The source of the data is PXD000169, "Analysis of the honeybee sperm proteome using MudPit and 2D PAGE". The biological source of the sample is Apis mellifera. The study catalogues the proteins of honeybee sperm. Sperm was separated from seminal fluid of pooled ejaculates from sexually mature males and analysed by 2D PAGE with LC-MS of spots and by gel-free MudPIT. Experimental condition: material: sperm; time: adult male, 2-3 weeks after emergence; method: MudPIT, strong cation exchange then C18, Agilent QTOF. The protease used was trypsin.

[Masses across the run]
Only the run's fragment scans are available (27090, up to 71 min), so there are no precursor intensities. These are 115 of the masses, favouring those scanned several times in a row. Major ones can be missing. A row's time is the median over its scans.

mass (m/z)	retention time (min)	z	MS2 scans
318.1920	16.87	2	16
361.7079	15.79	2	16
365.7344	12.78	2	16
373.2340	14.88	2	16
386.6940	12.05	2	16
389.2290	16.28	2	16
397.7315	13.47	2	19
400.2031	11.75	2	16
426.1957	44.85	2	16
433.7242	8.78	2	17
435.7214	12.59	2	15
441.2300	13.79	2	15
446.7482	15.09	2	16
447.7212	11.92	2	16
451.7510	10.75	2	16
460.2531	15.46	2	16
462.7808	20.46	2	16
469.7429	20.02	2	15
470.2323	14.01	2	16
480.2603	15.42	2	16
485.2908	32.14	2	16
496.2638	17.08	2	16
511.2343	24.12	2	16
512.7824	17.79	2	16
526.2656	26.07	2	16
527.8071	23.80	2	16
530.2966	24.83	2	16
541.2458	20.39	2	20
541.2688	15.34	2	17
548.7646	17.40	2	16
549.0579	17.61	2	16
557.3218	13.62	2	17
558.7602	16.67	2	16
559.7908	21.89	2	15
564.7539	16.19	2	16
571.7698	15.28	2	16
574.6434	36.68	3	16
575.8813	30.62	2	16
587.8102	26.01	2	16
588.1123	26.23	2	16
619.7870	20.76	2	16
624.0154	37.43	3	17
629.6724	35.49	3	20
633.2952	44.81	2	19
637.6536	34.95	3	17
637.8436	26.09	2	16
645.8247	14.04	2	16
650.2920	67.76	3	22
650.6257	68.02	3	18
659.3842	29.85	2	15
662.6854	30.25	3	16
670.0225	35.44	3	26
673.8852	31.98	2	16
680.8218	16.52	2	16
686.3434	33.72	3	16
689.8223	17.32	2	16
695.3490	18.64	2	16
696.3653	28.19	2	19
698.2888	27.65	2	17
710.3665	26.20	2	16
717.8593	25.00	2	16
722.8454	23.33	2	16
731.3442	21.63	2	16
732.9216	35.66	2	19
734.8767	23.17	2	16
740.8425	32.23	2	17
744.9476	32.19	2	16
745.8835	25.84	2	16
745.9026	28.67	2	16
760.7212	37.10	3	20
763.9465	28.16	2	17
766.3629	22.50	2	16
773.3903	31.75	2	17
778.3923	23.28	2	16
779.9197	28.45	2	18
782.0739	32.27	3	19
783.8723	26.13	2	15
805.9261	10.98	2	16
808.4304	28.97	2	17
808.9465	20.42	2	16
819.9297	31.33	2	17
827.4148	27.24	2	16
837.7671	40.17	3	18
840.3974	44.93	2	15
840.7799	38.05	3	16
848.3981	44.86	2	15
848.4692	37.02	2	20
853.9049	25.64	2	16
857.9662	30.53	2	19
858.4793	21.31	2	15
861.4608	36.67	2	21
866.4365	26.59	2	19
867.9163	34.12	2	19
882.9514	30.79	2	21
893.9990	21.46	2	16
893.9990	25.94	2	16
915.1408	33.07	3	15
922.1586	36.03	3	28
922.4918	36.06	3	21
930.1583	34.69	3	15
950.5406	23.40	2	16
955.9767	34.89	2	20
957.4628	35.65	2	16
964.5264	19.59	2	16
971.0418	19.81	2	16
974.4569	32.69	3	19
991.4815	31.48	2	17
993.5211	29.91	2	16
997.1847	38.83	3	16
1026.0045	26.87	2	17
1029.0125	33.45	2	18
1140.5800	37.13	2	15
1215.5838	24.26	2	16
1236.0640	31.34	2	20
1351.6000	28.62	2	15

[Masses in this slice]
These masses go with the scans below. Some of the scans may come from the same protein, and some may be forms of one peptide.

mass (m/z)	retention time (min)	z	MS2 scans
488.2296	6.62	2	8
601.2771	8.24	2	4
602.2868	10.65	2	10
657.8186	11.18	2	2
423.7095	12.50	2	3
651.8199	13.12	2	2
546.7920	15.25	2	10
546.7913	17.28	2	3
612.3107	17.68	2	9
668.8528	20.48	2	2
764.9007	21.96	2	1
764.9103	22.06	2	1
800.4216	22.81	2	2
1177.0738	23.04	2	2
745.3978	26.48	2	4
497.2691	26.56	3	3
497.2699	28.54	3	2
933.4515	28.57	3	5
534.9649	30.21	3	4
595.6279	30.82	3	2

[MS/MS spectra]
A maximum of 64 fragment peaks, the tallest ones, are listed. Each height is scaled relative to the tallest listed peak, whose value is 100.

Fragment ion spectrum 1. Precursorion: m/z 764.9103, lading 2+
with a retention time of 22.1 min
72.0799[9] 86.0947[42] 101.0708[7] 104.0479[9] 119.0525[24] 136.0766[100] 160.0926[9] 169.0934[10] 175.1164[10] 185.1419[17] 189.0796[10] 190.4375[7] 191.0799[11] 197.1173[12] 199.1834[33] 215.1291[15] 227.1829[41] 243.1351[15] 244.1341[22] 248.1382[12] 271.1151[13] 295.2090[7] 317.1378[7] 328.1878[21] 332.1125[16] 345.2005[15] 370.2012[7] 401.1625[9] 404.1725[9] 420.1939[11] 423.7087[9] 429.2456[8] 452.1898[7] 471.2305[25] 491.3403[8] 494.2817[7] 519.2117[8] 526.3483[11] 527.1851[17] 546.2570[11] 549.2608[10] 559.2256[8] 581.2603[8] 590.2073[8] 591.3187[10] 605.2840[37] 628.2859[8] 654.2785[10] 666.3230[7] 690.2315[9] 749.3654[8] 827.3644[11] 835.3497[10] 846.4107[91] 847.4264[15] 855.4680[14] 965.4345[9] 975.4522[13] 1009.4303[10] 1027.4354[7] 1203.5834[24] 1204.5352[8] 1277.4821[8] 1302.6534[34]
Peaks accounted for:
175.12	y_1 +R
749.37	y_7
846.41	y_8 +P
423.71	y_8²⁺
975.45	y_9 +E
1203.58	y_11 +DL
1302.65	y_12 +V
227.18	b_2 +IL
328.19	y_3-NH3
199.18	a_2
72.08	immonium V
86.09	immonium L/I
847.43	y_8 iso1
Peptide call: ILVDLEPGTMDAVR (good)

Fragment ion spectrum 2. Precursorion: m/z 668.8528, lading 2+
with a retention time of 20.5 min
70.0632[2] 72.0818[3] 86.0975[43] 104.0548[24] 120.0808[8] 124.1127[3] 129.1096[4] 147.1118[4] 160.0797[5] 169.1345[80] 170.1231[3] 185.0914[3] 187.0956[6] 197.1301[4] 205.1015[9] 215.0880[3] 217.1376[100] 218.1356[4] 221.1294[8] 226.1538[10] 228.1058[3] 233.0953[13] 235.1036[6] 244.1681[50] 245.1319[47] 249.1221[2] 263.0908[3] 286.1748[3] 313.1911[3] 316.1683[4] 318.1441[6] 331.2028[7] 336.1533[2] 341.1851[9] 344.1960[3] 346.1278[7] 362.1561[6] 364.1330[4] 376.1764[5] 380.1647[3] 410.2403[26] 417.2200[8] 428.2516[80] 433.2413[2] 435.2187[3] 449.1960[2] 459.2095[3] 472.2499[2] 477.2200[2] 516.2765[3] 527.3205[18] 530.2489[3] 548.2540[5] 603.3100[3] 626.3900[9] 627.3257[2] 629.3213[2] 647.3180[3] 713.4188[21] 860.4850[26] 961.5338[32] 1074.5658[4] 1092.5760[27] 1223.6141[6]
Peaks accounted for:
147.11	y_1 +K
244.17	y_2 +P
331.20	y_3 +S
428.25	y_4 +P
527.32	y_5 +V
626.39	y_6 +V
713.42	y_7 +S
860.49	y_8 +F
961.53	y_9 +T
1092.58	y_10 +M
1223.61	y_11 +M
245.13	b_2 +IM
376.18	b_3 +M
477.22	b_4 +T
226.15	y_2-H2O
313.19	y_3-H2O
410.24	y_4-H2O
1074.57	y_10-H2O
603.31	y_11-H2O²⁺
459.21	b_4-H2O
217.14	a_2
169.13	internal VP-CO
185.09	internal PS
197.13	internal VP
205.10	internal MT-CO
215.09	internal MT-H2O
221.13	internal TF-CO
233.10	internal MT
235.10	internal FS
249.12	internal TF
263.09	internal MM
286.17	internal SVV
318.14	internal TFS-H2O
336.15	internal TFS
346.13	internal MMT-H2O
362.16	internal MTF-H2O
364.13	internal MMT
380.16	internal MTF
433.24	internal FSVV
435.22	internal TFSV
70.06	immonium P
72.08	immonium V
86.10	immonium L/I
104.05	immonium M
120.08	immonium F
Peptide call: IMMTFSVVPSPK (firm)

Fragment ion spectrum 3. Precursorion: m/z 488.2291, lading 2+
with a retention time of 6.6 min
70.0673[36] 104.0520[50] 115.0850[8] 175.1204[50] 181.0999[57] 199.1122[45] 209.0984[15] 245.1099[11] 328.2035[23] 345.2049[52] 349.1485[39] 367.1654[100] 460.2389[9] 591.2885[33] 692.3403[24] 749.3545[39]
Peaks accounted for:
175.12	y_1 +R
460.24	y_4 +DAV
591.29	y_5 +M
692.34	y_6 +T
749.35	y_7 +G
328.20	y_3-NH3
209.10	b_2-H2O
367.17	b_4-H2O
199.11	a_2
70.07	immonium P
104.05	immonium M
Peptide call: EPGTMDAVR (firm)

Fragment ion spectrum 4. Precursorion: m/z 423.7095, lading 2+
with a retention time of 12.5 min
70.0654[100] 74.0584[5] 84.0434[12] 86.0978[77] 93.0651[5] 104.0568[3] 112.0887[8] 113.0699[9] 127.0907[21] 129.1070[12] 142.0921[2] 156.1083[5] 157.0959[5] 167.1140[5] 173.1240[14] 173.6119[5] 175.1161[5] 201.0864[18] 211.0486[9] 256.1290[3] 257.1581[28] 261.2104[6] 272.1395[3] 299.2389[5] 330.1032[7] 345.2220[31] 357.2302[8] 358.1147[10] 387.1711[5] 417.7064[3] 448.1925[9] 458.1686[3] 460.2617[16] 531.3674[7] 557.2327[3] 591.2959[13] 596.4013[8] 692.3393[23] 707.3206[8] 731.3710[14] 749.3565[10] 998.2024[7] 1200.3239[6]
Compared with scan 3, the neutral mass is about 129.04 Da lighter. Recurring here: scan 3's y_1, y_5, y_6 and y_7.
Peaks accounted for:
175.12	y_1 +R
345.22	y_3 +AV
460.26	y_4 +D
591.30	y_5 +M
692.34	y_6 +T
749.36	y_7 +G
256.13	b_3 +PGT
387.17	b_4 +M
257.16	y_2-NH3
731.37	y_7-H2O
127.09	a_2
70.07	immonium P
74.06	immonium T
112.09	immonium R-NH3
Peptide call: PGTMDAVR (firm)

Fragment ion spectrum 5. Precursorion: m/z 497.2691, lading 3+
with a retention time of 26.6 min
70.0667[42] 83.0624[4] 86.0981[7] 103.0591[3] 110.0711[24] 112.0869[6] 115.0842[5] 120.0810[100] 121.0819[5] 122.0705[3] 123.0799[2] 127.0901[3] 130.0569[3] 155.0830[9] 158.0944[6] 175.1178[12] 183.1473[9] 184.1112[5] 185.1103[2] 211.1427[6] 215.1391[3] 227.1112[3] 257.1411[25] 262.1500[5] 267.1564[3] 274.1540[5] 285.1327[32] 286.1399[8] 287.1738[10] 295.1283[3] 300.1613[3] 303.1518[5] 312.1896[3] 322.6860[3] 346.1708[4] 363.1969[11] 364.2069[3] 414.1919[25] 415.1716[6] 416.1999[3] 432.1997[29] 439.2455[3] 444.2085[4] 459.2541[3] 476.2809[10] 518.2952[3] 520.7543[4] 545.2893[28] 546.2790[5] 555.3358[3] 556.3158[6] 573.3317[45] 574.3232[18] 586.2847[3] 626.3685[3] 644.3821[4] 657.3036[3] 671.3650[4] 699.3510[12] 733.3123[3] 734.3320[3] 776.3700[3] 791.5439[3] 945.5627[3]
Peaks accounted for:
175.12	y_1 +R
262.15	y_2 +S
363.20	y_3 +T
476.28	y_4 +L
573.33	y_5 +P
287.17	y_5²⁺
322.69	y_6²⁺ +A
285.13	b_2 +HF
432.20	b_3 +F
545.29	b_4 +I
699.35	b_6 +PG
158.09	y_1-NH3
346.17	y_3-NH3
556.32	y_5-NH3
626.37	y_6-H2O
414.19	b_3-H2O
257.14	a_2
671.37	a_6
155.08	internal PG
183.15	internal IP-CO
211.14	internal IP
215.14	internal LT
312.19	internal PLT
70.07	immonium P
86.10	immonium L/I
110.07	immonium H
112.09	immonium R-NH3
120.08	immonium F
121.08	immonium F iso1
286.14	b_2 iso1
364.21	y_3 iso1
Peptide call: HFFIPGFAPLTSR (firm)

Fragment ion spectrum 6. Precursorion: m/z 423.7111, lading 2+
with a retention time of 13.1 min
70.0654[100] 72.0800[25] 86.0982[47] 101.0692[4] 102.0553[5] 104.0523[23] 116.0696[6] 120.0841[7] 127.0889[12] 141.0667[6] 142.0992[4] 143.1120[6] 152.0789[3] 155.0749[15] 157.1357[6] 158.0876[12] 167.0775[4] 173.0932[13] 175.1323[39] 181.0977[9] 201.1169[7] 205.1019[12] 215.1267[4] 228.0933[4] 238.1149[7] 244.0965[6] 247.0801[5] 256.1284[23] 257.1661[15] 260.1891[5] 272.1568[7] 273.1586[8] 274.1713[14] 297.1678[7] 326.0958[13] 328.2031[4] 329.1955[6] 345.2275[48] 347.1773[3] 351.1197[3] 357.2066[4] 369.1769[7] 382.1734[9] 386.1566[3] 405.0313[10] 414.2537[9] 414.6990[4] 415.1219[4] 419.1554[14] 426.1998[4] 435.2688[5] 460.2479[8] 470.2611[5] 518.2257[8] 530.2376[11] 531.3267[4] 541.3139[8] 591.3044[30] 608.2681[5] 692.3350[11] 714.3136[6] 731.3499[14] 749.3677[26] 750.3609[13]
Same precursor as scan 4. Shared peaks include that scan's b_3, y_3, y_5, y_6 and y_7.
Peaks accounted for:
345.23	y_3 +AVR
460.25	y_4 +D
591.30	y_5 +M
692.34	y_6 +T
749.37	y_7 +G
256.13	b_3 +PGT
158.09	y_1-NH3
257.17	y_2-NH3
328.20	y_3-NH3
731.35	y_7-H2O
238.11	b_3-H2O
127.09	a_2
414.70	p-H2O²⁺
247.08	internal MD
419.16	internal TMDA
70.07	immonium P
72.08	immonium V
104.05	immonium M
750.36	y_7 iso1
Peptide call: PGTMDAVR (firm)

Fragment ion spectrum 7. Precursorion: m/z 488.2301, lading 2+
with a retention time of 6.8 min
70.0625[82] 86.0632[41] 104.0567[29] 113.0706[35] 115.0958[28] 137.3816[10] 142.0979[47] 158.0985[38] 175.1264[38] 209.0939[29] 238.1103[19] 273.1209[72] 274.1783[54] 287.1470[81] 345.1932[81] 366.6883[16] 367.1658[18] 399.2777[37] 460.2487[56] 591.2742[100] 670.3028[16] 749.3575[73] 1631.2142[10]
Same precursor as scan 3 and at about the same time. The peaks in common include scan 3's y_4, y_5 and y_7.
Peaks accounted for:
274.18	y_2 +VR
460.25	y_4 +DA
591.27	y_5 +M
749.36	y_7 +GT
158.10	y_1-NH3
287.15	y_5-H2O²⁺
209.09	b_2-H2O
367.17	b_4-H2O
70.06	immonium P
Peptide call: EPGTMDAVR (firm)

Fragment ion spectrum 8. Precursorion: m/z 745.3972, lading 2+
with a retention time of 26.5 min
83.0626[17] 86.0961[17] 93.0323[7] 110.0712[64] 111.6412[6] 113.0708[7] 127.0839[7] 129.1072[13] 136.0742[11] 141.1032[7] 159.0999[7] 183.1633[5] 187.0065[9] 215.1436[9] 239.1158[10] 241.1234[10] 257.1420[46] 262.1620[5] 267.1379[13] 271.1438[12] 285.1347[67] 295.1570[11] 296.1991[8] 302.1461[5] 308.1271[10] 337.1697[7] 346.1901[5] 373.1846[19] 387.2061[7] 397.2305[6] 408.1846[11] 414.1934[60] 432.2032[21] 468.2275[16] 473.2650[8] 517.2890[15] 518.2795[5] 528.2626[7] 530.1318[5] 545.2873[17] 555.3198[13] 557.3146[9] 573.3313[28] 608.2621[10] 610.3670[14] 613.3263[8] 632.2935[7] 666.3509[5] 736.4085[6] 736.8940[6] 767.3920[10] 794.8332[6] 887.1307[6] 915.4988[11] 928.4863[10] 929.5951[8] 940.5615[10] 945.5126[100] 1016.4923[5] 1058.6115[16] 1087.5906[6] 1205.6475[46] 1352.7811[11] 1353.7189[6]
Same neutral mass as scan 5, in a different charge state and at about the same time. Shared peaks include scan 5's b_2, b_3, b_4 and y_5.
Peaks accounted for:
573.33	y_5
945.51	y_9
473.27	y_9²⁺
1058.61	y_10 +I
1205.65	y_11 +F
1352.78	y_12 +F
285.13	b_2 +HF
432.20	b_3 +F
545.29	b_4 +I
555.32	y_5-H2O
387.21	y_7-H2O²⁺
928.49	y_9-NH3
414.19	b_3-H2O
257.14	a_2
517.29	a_4
736.41	p-H2O²⁺
736.89	p-NH3²⁺
215.14	internal LT
302.15	internal PGF
373.18	internal PGFA
86.10	immonium L/I
110.07	immonium H
Peptide call: HFFIPGFAPLTSR (fair)

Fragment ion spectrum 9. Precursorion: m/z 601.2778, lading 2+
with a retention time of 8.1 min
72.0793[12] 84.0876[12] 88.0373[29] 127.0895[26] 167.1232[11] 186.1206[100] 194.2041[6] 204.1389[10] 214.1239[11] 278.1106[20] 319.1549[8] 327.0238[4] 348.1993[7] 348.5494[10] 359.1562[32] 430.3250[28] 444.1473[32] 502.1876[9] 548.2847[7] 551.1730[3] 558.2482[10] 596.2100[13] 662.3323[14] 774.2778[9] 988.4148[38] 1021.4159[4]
Peaks accounted for:
204.14	y_2 +GK
348.20	y_4 +SG
548.28	y_6 +EA
662.33	y_7 +N
214.12	b_2 +NV
72.08	immonium V
Peptide call: NVYYNEASGGK (good)

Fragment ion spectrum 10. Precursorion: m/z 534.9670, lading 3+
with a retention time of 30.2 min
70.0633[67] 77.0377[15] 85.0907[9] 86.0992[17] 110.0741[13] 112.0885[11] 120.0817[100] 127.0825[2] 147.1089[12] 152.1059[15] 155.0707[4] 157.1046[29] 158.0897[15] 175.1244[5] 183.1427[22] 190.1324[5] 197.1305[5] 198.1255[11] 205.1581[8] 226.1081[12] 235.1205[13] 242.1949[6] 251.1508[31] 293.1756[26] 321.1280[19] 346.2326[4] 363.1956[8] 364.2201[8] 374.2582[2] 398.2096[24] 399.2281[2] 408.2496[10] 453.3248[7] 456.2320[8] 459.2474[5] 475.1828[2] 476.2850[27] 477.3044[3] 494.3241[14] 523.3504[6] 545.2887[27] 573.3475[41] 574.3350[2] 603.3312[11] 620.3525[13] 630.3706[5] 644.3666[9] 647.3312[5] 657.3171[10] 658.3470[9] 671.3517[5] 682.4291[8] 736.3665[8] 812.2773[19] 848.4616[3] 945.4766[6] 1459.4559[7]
Against scan 5, the neutral mass is about 113.09 Da heavier. Shared peaks include scan 5's y_3 and y_4. Shifted by that mass: scan 5's b_3 to 545.29 (b_4 here).
Peaks accounted for:
175.12	y_1 +R
363.20	y_3 +TS
476.29	y_4 +L
573.35	y_5 +P
644.37	y_6 +A
848.46	y_8 +GF
603.33	y_11²⁺ +FIP
251.15	b_2 +LH
398.21	b_3 +F
545.29	b_4 +F
658.35	b_5 +I
671.35	b_12²⁺
157.10	y_1-H2O
158.09	y_1-NH3
459.25	y_4-NH3
736.37	y_13-H2O²⁺
630.37	a_5
399.23	internal PLTS
70.06	immonium P
86.10	immonium L/I
110.07	immonium H
112.09	immonium R-NH3
120.08	immonium F
Peptide call: LHFFIPGFAPLTSR (firm)

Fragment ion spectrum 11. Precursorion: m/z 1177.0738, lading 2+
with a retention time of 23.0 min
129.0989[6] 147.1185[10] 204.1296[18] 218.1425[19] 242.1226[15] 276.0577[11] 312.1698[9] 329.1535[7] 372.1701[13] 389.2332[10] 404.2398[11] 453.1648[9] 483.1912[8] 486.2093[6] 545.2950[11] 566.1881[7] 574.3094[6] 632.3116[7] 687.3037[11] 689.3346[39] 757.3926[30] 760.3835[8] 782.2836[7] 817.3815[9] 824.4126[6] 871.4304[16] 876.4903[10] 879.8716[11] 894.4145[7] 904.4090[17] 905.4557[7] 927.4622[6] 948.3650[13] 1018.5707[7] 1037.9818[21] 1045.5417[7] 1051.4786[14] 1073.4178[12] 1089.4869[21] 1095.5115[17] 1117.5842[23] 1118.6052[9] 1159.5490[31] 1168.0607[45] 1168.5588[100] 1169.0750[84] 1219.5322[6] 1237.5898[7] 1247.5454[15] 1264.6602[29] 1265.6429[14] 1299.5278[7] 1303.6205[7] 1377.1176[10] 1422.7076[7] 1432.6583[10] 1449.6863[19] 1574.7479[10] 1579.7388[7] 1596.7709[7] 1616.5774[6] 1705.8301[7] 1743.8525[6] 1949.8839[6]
Peaks accounted for:
147.12	y_1 +K
218.14	y_2 +A
404.24	y_3 +W
632.31	y_5 +NN
689.33	y_6 +G
760.38	y_7 +A
817.38	y_8 +G
904.41	y_9 +S
1089.49	y_11 +GQ
1596.77	y_15
389.23	b_3 +QIF
545.30	b_4 +R
757.39	b_6 +PD
871.43	b_7 +N
1117.58	b_9 +FV
1264.66	b_10 +F
1449.69	b_12 +GQ
1949.88	b_18
129.10	y_1-H2O
1219.53	y_12-NH3
1579.74	y_15-NH3
1303.62	b_11-H2O
1432.66	b_12-NH3
824.41	b_15-NH3²⁺
1095.51	b_20-NH3²⁺
1168.06	p-H2O²⁺
1168.56	p-NH3²⁺
372.17	internal NWA
486.21	internal NNWA
1118.61	b_9 iso1
1169.08	p-NH3²⁺ iso1
1265.64	b_10 iso1
Peptide call: QIFRPDNFVFGQSGAGNNWAK (firm)

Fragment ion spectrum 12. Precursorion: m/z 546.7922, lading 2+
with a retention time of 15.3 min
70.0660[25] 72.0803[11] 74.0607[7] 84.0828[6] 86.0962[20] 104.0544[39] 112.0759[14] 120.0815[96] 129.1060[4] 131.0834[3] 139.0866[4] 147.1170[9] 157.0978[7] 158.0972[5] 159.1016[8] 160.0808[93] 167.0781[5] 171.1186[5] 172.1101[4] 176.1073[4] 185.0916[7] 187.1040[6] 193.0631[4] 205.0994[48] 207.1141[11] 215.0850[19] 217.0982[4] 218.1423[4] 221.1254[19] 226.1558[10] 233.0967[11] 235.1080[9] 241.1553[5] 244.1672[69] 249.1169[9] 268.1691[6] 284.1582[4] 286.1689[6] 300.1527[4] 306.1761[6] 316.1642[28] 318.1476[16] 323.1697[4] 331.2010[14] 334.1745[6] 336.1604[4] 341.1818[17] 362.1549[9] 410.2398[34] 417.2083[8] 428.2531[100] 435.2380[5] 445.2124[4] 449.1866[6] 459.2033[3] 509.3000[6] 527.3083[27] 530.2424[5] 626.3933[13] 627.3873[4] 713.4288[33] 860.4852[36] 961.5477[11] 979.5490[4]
Against scan 2, this peptide measures about 244.12 Da lighter. Shared peaks include scan 2's y_1, y_2, y_3, y_4, y_6, y_7, y_8 and y_9. Shifted by that mass: scan 2's b_4 to 233.10 (b_2 here).
Peaks accounted for:
147.12	y_1 +K
244.17	y_2 +P
331.20	y_3 +S
428.25	y_4 +P
626.39	y_6 +VV
713.43	y_7 +S
860.49	y_8 +F
961.55	y_9 +T
233.10	b_2 +MT
129.11	y_1-H2O
226.16	y_2-H2O
410.24	y_4-H2O
509.30	y_5-H2O
215.09	b_2-H2O
362.15	b_3-H2O
449.19	b_4-H2O
205.10	a_2
157.10	internal PS-CO
185.09	internal PS
207.11	internal FS-CO
217.10	internal FS-H2O
235.11	internal FS
284.16	internal VPS
316.16	internal FSV-H2O
318.15	internal TFS-H2O
334.17	internal FSV
336.16	internal TFS
70.07	immonium P
72.08	immonium V
74.06	immonium T
84.08	immonium K-NH3
104.05	immonium M
120.08	immonium F
627.39	y_6 iso1
Peptide call: MTFSVVPSPK (firm)

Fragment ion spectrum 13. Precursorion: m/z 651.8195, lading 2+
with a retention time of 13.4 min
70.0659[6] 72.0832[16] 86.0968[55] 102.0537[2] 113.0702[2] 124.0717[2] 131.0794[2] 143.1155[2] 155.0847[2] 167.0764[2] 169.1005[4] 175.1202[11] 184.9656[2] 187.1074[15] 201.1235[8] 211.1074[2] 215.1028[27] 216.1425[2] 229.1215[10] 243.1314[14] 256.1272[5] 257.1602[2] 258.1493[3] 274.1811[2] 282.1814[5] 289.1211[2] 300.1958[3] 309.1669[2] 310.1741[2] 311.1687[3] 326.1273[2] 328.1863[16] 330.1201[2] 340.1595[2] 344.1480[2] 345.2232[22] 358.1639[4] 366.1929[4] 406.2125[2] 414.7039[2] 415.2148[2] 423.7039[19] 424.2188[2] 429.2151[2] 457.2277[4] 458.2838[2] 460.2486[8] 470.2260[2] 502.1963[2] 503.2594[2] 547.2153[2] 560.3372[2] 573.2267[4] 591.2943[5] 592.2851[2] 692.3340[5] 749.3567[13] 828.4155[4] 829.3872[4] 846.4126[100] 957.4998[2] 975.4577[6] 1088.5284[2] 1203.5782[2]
Against scan 1, this peptide measures about 226.18 Da lighter. The peaks in common include that scan's y_1, y_7, y_8, y_8²⁺, y_9 and y_11.
Peaks accounted for:
175.12	y_1 +R
274.18	y_2 +V
345.22	y_3 +A
460.25	y_4 +D
591.29	y_5 +M
692.33	y_6 +T
749.36	y_7 +G
846.41	y_8 +P
423.70	y_8²⁺
975.46	y_9 +E
1088.53	y_10 +L
1203.58	y_11 +D
215.10	b_2 +VD
328.19	b_3 +L
457.23	b_4 +E
257.16	y_2-NH3
828.42	y_8-H2O
829.39	y_8-NH3
414.70	y_8-H2O²⁺
310.17	b_3-H2O
187.11	a_2
300.20	a_3
155.08	internal PG
201.12	internal DL-CO
229.12	internal DL
243.13	internal LE
256.13	internal PGT
358.16	internal DLE
502.20	internal PGTMD
573.23	internal PGTMDA
70.07	immonium P
72.08	immonium V
86.10	immonium L/I
102.05	immonium E
Peptide call: VDLEPGTMDAVR (firm)

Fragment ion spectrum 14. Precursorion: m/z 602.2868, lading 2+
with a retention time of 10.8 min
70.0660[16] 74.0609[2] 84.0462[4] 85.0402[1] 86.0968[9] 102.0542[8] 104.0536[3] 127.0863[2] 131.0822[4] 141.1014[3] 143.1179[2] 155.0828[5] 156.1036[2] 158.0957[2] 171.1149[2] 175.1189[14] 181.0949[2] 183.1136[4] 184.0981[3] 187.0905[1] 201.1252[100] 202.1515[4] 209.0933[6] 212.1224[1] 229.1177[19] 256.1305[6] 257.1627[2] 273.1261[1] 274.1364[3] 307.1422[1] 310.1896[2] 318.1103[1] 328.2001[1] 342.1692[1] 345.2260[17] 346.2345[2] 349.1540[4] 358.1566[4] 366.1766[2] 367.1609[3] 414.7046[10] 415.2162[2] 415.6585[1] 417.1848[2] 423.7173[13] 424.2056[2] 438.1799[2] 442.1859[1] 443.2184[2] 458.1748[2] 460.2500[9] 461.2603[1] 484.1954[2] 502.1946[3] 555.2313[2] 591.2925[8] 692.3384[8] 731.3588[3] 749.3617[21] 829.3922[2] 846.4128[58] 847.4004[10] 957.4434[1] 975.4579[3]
Relative to scan 13, the neutral mass is about 99.07 Da lighter. Recurring here: that scan's y_1, y_3, y_4, y_5, y_6, y_7, y_8 and y_9. Moved by the same mass: that scan's b_3 to 229.12 (b_2 here), b_4 to 358.16 (b_3 here).
Peaks accounted for:
175.12	y_1 +R
345.23	y_3 +AV
460.25	y_4 +D
591.29	y_5 +M
692.34	y_6 +T
749.36	y_7 +G
846.41	y_8 +P
975.46	y_9 +E
229.12	b_2 +DL
358.16	b_3 +E
257.16	y_2-NH3
328.20	y_3-NH3
443.22	y_4-NH3
731.36	y_7-H2O
366.18	y_7-H2O²⁺
829.39	y_8-NH3
414.70	y_8-H2O²⁺
957.44	y_9-H2O
201.13	a_2
127.09	internal PG-CO
143.12	internal AV-CO
155.08	internal PG
171.11	internal AV
256.13	internal PGT
318.11	internal MDA
417.18	internal MDAV
502.19	internal PGTMD
70.07	immonium P
74.06	immonium T
84.05	immonium E-H2O
86.10	immonium L/I
102.05	immonium E
104.05	immonium M
346.23	y_3 iso1
461.26	y_4 iso1
Peptide call: DLEPGTMDAVR (firm)

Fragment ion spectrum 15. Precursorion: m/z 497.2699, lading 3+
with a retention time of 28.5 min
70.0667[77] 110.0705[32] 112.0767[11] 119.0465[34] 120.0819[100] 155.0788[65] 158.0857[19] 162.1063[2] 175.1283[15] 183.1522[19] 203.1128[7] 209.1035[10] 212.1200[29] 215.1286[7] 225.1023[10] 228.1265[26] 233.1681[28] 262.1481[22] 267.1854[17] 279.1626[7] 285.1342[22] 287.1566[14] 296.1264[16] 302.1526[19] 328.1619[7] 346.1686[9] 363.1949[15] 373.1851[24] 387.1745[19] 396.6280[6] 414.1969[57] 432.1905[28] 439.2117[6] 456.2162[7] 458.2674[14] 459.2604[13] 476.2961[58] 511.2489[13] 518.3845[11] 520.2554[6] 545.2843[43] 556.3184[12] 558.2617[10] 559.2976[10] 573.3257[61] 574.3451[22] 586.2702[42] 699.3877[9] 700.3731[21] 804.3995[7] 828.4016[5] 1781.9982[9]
Same precursor as scan 5, but 2 min later. The peaks in common include scan 5's b_2, b_3, b_4, y_2, y_3 and y_5.
Peaks accounted for:
262.15	y_2 +SR
363.19	y_3 +T
476.30	y_4 +L
573.33	y_5 +P
285.13	b_2 +HF
432.19	b_3 +F
545.28	b_4 +I
699.39	b_6 +PG
158.09	y_1-NH3
346.17	y_3-NH3
458.27	y_4-H2O
459.26	y_4-NH3
556.32	y_5-NH3
414.20	b_3-H2O
828.40	b_7-H2O
155.08	internal PG
302.15	internal PGF
373.19	internal PGFA
70.07	immonium P
110.07	immonium H
120.08	immonium F
Peptide call: HFFIPGFAPLTSR (firm)

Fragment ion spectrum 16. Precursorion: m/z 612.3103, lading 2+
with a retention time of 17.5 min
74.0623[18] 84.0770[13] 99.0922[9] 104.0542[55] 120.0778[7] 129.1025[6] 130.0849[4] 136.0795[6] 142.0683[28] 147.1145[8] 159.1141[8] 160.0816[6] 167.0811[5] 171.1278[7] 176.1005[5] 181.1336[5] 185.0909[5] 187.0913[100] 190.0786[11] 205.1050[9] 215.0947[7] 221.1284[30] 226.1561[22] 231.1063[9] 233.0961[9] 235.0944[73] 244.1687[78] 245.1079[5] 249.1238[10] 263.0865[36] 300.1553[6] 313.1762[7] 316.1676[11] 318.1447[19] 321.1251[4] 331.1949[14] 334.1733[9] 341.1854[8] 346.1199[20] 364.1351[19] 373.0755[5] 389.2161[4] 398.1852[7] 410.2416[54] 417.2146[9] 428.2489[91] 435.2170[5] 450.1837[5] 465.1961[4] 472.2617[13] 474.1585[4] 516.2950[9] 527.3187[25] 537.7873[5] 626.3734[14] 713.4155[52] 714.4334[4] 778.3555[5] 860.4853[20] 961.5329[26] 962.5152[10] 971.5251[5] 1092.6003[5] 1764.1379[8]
Compared with scan 2, the neutral mass is about 113.09 Da lighter. The peaks in common include scan 2's y_1, y_2, y_3, y_4, y_5, y_7, y_8 and y_9. Shifted by that mass: that scan's b_3 to 263.09 (b_2 here), b_4 to 364.14 (b_3 here).
Peaks accounted for:
147.11	y_1 +K
244.17	y_2 +P
331.19	y_3 +S
428.25	y_4 +P
527.32	y_5 +V
626.37	y_6 +V
713.42	y_7 +S
860.49	y_8 +F
961.53	y_9 +T
263.09	b_2 +MM
364.14	b_3 +T
129.10	y_1-H2O
130.08	y_1-NH3
226.16	y_2-H2O
410.24	y_4-H2O
472.26	y_9-H2O²⁺
537.79	y_10-H2O²⁺
346.12	b_3-H2O
778.36	b_7-H2O
235.09	a_2
167.08	internal PS-H2O
185.09	internal PS
221.13	internal TF-CO
233.10	internal MT
249.12	internal TF
316.17	internal FSV-H2O
334.17	internal FSV
435.22	internal TFSV
74.06	immonium T
104.05	immonium M
Peptide call: MMTFSVVPSPK (firm)

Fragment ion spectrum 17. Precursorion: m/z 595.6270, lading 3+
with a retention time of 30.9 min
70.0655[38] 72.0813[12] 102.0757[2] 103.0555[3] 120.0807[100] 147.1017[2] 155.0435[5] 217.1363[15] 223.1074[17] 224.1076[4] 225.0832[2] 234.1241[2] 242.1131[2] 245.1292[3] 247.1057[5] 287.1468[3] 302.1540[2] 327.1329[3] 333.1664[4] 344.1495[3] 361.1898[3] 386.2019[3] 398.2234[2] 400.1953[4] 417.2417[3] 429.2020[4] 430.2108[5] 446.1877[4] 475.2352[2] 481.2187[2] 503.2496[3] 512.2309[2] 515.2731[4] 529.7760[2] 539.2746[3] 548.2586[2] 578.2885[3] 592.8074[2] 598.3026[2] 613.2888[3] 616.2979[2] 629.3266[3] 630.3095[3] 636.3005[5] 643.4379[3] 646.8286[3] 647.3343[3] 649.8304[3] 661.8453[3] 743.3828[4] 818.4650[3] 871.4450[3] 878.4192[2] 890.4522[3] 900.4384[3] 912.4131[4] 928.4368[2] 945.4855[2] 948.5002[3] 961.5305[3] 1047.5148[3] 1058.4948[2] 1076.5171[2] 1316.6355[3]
Peaks accounted for:
223.11	y_2 +FG
242.11	b_3 +SGP
446.19	b_5 +FG
1316.64	b_12
661.85	y_11-NH3²⁺
224.11	b_3-H2O
592.81	b_11-H2O²⁺
649.83	b_12-H2O²⁺
217.14	internal PF-CO
245.13	internal PF
302.15	internal GPF
327.13	internal PDN
361.19	internal NFV
430.21	internal PFGQ
70.07	immonium P
72.08	immonium V
120.08	immonium F
Peptide call: SGPFGQIFRPDNFVFG (fair)

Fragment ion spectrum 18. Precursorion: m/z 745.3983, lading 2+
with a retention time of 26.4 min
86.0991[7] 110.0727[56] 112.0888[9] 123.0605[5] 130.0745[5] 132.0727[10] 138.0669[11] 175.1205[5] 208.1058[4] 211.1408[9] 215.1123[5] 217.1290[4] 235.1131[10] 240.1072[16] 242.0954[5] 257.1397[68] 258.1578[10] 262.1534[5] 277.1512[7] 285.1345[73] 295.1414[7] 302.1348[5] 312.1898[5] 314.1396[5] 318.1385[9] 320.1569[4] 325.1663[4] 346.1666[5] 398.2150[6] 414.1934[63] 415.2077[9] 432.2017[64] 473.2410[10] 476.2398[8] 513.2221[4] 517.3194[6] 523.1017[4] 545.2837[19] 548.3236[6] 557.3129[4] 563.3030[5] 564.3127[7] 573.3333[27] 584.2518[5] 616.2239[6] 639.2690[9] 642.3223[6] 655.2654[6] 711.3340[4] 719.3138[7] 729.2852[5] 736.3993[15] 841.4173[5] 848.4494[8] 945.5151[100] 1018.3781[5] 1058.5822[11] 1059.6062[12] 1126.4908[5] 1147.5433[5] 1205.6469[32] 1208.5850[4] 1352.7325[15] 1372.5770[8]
The same neutral mass as scan 5, at another charge and at about the same time. The peaks in common include that scan's b_2, b_3, b_4, y_1, y_2 and y_5.
Peaks accounted for:
175.12	y_1 +R
262.15	y_2 +S
573.33	y_5 +PLT
848.45	y_8 +GFA
945.52	y_9 +P
1058.58	y_10 +I
1205.65	y_11 +F
1352.73	y_12 +F
285.13	b_2 +HF
432.20	b_3 +F
545.28	b_4 +I
642.32	b_5 +P
564.31	b_10²⁺
346.17	y_3-NH3
414.19	b_3-H2O
257.14	a_2
736.40	p-H2O²⁺
211.14	internal IP
295.14	internal FF
312.19	internal PLT
86.10	immonium L/I
110.07	immonium H
112.09	immonium R-NH3
Peptide call: HFFIPGFAPLTSR (firm)

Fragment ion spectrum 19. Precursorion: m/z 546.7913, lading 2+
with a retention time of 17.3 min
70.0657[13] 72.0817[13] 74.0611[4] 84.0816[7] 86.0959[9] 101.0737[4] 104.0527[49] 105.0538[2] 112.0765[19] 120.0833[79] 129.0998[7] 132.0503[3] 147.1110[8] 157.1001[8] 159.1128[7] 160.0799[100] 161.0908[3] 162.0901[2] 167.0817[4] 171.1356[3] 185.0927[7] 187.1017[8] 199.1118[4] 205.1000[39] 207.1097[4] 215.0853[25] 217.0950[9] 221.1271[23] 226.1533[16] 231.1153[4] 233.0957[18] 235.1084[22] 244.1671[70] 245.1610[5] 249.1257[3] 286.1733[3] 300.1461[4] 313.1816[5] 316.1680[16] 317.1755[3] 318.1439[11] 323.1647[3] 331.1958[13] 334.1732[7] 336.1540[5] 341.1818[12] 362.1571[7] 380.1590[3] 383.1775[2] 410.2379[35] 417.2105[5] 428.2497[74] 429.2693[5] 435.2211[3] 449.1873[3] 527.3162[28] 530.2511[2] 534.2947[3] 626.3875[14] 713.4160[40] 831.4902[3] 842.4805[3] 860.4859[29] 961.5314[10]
The same precursor as scan 12, but 2 min later. Shared peaks include that scan's b_2, y_2, y_3, y_4, y_6, y_7, y_8 and y_9.
Peaks accounted for:
147.11	y_1 +K
244.17	y_2 +P
331.20	y_3 +S
428.25	y_4 +P
527.32	y_5 +V
626.39	y_6 +V
713.42	y_7 +S
860.49	y_8 +F
961.53	y_9 +T
233.10	b_2 +MT
380.16	b_3 +F
129.10	y_1-H2O
226.15	y_2-H2O
313.18	y_3-H2O
410.24	y_4-H2O
842.48	y_8-H2O
215.09	b_2-H2O
362.16	b_3-H2O
449.19	b_4-H2O
205.10	a_2
157.10	internal PS-CO
167.08	internal PS-H2O
185.09	internal PS
207.11	internal FS-CO
217.10	internal FS-H2O
221.13	internal TF-CO
231.12	internal TF-H2O
235.11	internal FS
249.13	internal TF
286.17	internal SVV
316.17	internal FSV-H2O
318.14	internal TFS-H2O
334.17	internal FSV
336.15	internal TFS
435.22	internal TFSV
70.07	immonium P
72.08	immonium V
74.06	immonium T
84.08	immonium K-NH3
104.05	immonium M
120.08	immonium F
105.05	immonium M iso1
317.18	internal FSV-H2O iso1
Peptide call: MTFSVVPSPK (firm)

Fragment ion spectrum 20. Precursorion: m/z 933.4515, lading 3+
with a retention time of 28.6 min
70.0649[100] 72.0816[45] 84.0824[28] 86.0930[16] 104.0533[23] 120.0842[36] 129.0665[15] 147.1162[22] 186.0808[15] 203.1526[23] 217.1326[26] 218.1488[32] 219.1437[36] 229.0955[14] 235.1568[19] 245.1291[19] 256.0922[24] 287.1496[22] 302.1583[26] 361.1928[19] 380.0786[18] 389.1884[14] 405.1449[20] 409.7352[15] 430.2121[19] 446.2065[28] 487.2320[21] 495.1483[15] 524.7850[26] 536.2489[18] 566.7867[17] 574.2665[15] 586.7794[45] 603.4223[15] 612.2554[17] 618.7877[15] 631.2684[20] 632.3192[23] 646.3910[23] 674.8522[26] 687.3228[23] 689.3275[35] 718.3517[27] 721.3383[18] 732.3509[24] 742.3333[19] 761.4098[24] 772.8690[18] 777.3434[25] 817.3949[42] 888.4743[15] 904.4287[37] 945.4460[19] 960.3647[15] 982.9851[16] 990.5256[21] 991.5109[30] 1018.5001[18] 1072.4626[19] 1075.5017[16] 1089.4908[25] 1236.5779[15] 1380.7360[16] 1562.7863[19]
Against scan 11, this peptide measures about 445.20 Da heavier. Recurring here: scan 11's y_1, y_2, y_5, y_6, y_8, y_9 and y_11. Shifted by that mass: that scan's b_9 to 1562.79 (b_14 here).
Peaks accounted for:
147.12	y_1 +K
218.15	y_2 +A
632.32	y_5 +NNW
689.33	y_6 +G
817.39	y_8 +GA
904.43	y_9 +S
1089.49	y_11 +GQ
1236.58	y_12 +F
618.79	y_12²⁺
982.99	y_18²⁺
389.19	b_4
446.21	b_5 +G
574.27	b_6 +Q
687.32	b_7 +I
990.53	b_9 +FR
732.35	b_13²⁺
1562.79	b_14 +V
991.51	b_18²⁺
1072.46	y_11-NH3
536.25	y_11-H2O²⁺
487.23	b_9-NH3²⁺
772.87	b_14-H2O²⁺
1075.50	b_21-NH3²⁺
361.19	a_4
129.07	internal GA
217.13	internal PF-CO
229.10	internal NN
245.13	internal PF
430.21	internal PFGQ
70.06	immonium P
72.08	immonium V
84.08	immonium K-NH3
Peptide call: SGPFGQIFRPDNFVFGQSGAGNNWAK (firm)

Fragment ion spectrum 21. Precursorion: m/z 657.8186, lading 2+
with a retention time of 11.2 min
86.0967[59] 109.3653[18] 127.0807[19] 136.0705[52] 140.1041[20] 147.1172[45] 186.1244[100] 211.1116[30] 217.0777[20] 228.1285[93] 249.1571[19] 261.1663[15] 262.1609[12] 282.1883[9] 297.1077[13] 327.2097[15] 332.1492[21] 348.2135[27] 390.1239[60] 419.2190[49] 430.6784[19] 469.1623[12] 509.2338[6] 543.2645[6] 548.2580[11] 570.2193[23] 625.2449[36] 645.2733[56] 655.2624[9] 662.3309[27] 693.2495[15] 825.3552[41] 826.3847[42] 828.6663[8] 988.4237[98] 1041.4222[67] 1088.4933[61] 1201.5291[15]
Peaks accounted for:
147.12	y_1 +K
419.22	y_5
548.26	y_6 +E
662.33	y_7 +N
825.36	y_8 +Y
988.42	y_9 +Y
1201.53	y_11 +NV
228.13	b_2 +IN
327.21	b_3 +V
186.12	y_2-H2O
645.27	y_7-NH3
211.11	b_2-NH3
570.22	internal YYNE
86.10	immonium L/I
Peptide call: INVYYNEASGGK (firm)

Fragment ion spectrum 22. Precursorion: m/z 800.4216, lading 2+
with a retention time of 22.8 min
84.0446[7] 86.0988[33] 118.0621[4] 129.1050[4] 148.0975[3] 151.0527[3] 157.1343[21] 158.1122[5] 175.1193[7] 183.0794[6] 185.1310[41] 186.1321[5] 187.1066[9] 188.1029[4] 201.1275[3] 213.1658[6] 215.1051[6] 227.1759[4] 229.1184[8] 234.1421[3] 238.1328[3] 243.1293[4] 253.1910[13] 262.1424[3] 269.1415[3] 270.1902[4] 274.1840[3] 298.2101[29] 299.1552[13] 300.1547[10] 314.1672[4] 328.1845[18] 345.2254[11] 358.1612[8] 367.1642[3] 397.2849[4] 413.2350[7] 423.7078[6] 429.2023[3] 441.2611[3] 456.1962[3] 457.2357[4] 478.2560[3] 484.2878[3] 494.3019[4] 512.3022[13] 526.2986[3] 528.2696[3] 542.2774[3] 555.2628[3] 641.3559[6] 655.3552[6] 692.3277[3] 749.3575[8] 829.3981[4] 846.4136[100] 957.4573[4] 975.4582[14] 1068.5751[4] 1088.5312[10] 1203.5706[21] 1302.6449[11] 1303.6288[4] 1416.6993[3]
Compared with scan 1, this peptide measures about 71.02 Da heavier. Shared peaks include that scan's y_1, y_7, y_8, y_8²⁺, y_9, y_11 and y_12. Shifted by that mass: scan 1's b_2 to 298.21 (b_3 here).
Peaks accounted for:
175.12	y_1 +R
274.18	y_2 +V
345.23	y_3 +A
692.33	y_6 +TMD
749.36	y_7 +G
846.41	y_8 +P
423.71	y_8²⁺
975.46	y_9 +E
1088.53	y_10 +L
1203.57	y_11 +D
1302.64	y_12 +V
185.13	b_2 +AI
298.21	b_3 +L
397.28	b_4 +V
512.30	b_5 +D
829.40	y_8-NH3
957.46	y_9-H2O
494.30	b_5-H2O
157.13	a_2
187.11	internal VD-CO
201.13	internal DL-CO
215.11	internal VD
227.18	internal IL
229.12	internal DL
243.13	internal LE
328.18	internal LVD
358.16	internal DLE
457.24	internal VDLE
84.04	immonium E-H2O
86.10	immonium L/I
186.13	b_2 iso1
1303.63	y_12 iso1
Peptide call: AILVDLEPGTMDAVR (firm)

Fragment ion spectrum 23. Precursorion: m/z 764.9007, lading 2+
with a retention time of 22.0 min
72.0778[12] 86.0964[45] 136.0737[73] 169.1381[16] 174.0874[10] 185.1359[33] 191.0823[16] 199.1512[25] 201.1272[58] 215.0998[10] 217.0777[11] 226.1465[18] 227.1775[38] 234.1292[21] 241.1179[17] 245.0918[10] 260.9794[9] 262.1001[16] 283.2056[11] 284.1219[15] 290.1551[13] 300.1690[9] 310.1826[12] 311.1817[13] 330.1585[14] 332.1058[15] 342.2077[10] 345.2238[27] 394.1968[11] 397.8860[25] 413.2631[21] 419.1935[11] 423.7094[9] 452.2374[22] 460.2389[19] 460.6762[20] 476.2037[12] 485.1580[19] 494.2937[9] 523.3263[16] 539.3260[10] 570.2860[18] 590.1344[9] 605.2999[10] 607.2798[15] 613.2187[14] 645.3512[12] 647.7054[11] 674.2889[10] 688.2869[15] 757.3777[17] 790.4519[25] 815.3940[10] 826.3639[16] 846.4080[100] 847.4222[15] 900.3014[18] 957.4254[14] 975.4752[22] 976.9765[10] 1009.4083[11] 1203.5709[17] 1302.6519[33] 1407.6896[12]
Same precursor as scan 1 and at about the same time. The peaks in common include that scan's b_2, y_8, y_8²⁺, y_11 and y_12.
Peaks accounted for:
345.22	y_3 +AVR
460.24	y_4 +D
846.41	y_8
423.71	y_8²⁺
975.48	y_9 +E
1203.57	y_11 +DL
1302.65	y_12 +V
227.18	b_2 +IL
957.43	y_9-H2O
284.12	internal EPG
86.10	immonium L/I
847.42	y_8 iso1
Peptide call: ILVDLEPGTMDAVR (good)

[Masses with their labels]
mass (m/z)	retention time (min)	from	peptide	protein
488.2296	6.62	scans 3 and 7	EPGTMDAVR	Tubulin beta chain (A0A7M7MTG4)
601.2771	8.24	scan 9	NVYYNEASGGK	Tubulin beta chain (A0A7M7MTG4)
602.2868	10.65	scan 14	DLEPGTMDAVR	Tubulin beta chain (A0A7M7MTG4)
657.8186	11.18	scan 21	INVYYNEASGGK	Tubulin beta chain (A0A7M7MTG4)
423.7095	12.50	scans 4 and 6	PGTMDAVR	Tubulin beta chain (A0A7M7MTG4)
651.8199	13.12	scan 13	VDLEPGTMDAVR	Tubulin beta chain (A0A7M7MTG4)
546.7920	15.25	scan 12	MTFSVVPSPK	Tubulin beta chain (A0A7M7MTG4)
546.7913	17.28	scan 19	MTFSVVPSPK	Tubulin beta chain (A0A7M7MTG4)
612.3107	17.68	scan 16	MMTFSVVPSPK	Tubulin beta chain (A0A7M7MTG4)
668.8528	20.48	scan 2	IMMTFSVVPSPK	Tubulin beta chain (A0A7M7MTG4)
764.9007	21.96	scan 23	ILVDLEPGTMDAVR	Tubulin beta chain (A0A7M7MTG4)
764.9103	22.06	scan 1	ILVDLEPGTMDAVR	Tubulin beta chain (A0A7M7MTG4)
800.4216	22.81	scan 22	AILVDLEPGTMDAVR	Tubulin beta chain (A0A7M7MTG4)
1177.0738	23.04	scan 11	QIFRPDNFVFGQSGAGNNWAK	Tubulin beta chain (A0A7M7MTG4)
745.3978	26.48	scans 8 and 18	HFFIPGFAPLTSR	Tubulin beta chain (A0A7M7MTG4)
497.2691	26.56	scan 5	HFFIPGFAPLTSR	Tubulin beta chain (A0A7M7MTG4)
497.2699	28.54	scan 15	HFFIPGFAPLTSR	Tubulin beta chain (A0A7M7MTG4)
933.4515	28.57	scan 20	SGPFGQIFRPDNFVFGQSGAGNNWAK	Tubulin beta chain (A0A7M7MTG4)
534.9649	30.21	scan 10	LHFFIPGFAPLTSR	Tubulin beta chain (A0A7M7MTG4)
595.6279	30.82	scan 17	SGPFGQIFRPDNFVFG (uncertain)	Tubulin beta chain (A0A7M7MTG4), if the peptide is right

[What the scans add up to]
- Scans 1, 2, 3, 4, 5, 6, 7, 9, 10, 11, 12, 13, 14, 15, 16, 18, 19, 20, 21, 22 and 23: 15 peptides of Tubulin beta chain (LOC410559, A0A7M7MTG4). These scans cover residues 69-80, 85-125, 185-196 and 285-298 of its 469 residues. Scans 8 and 17 may belong here too.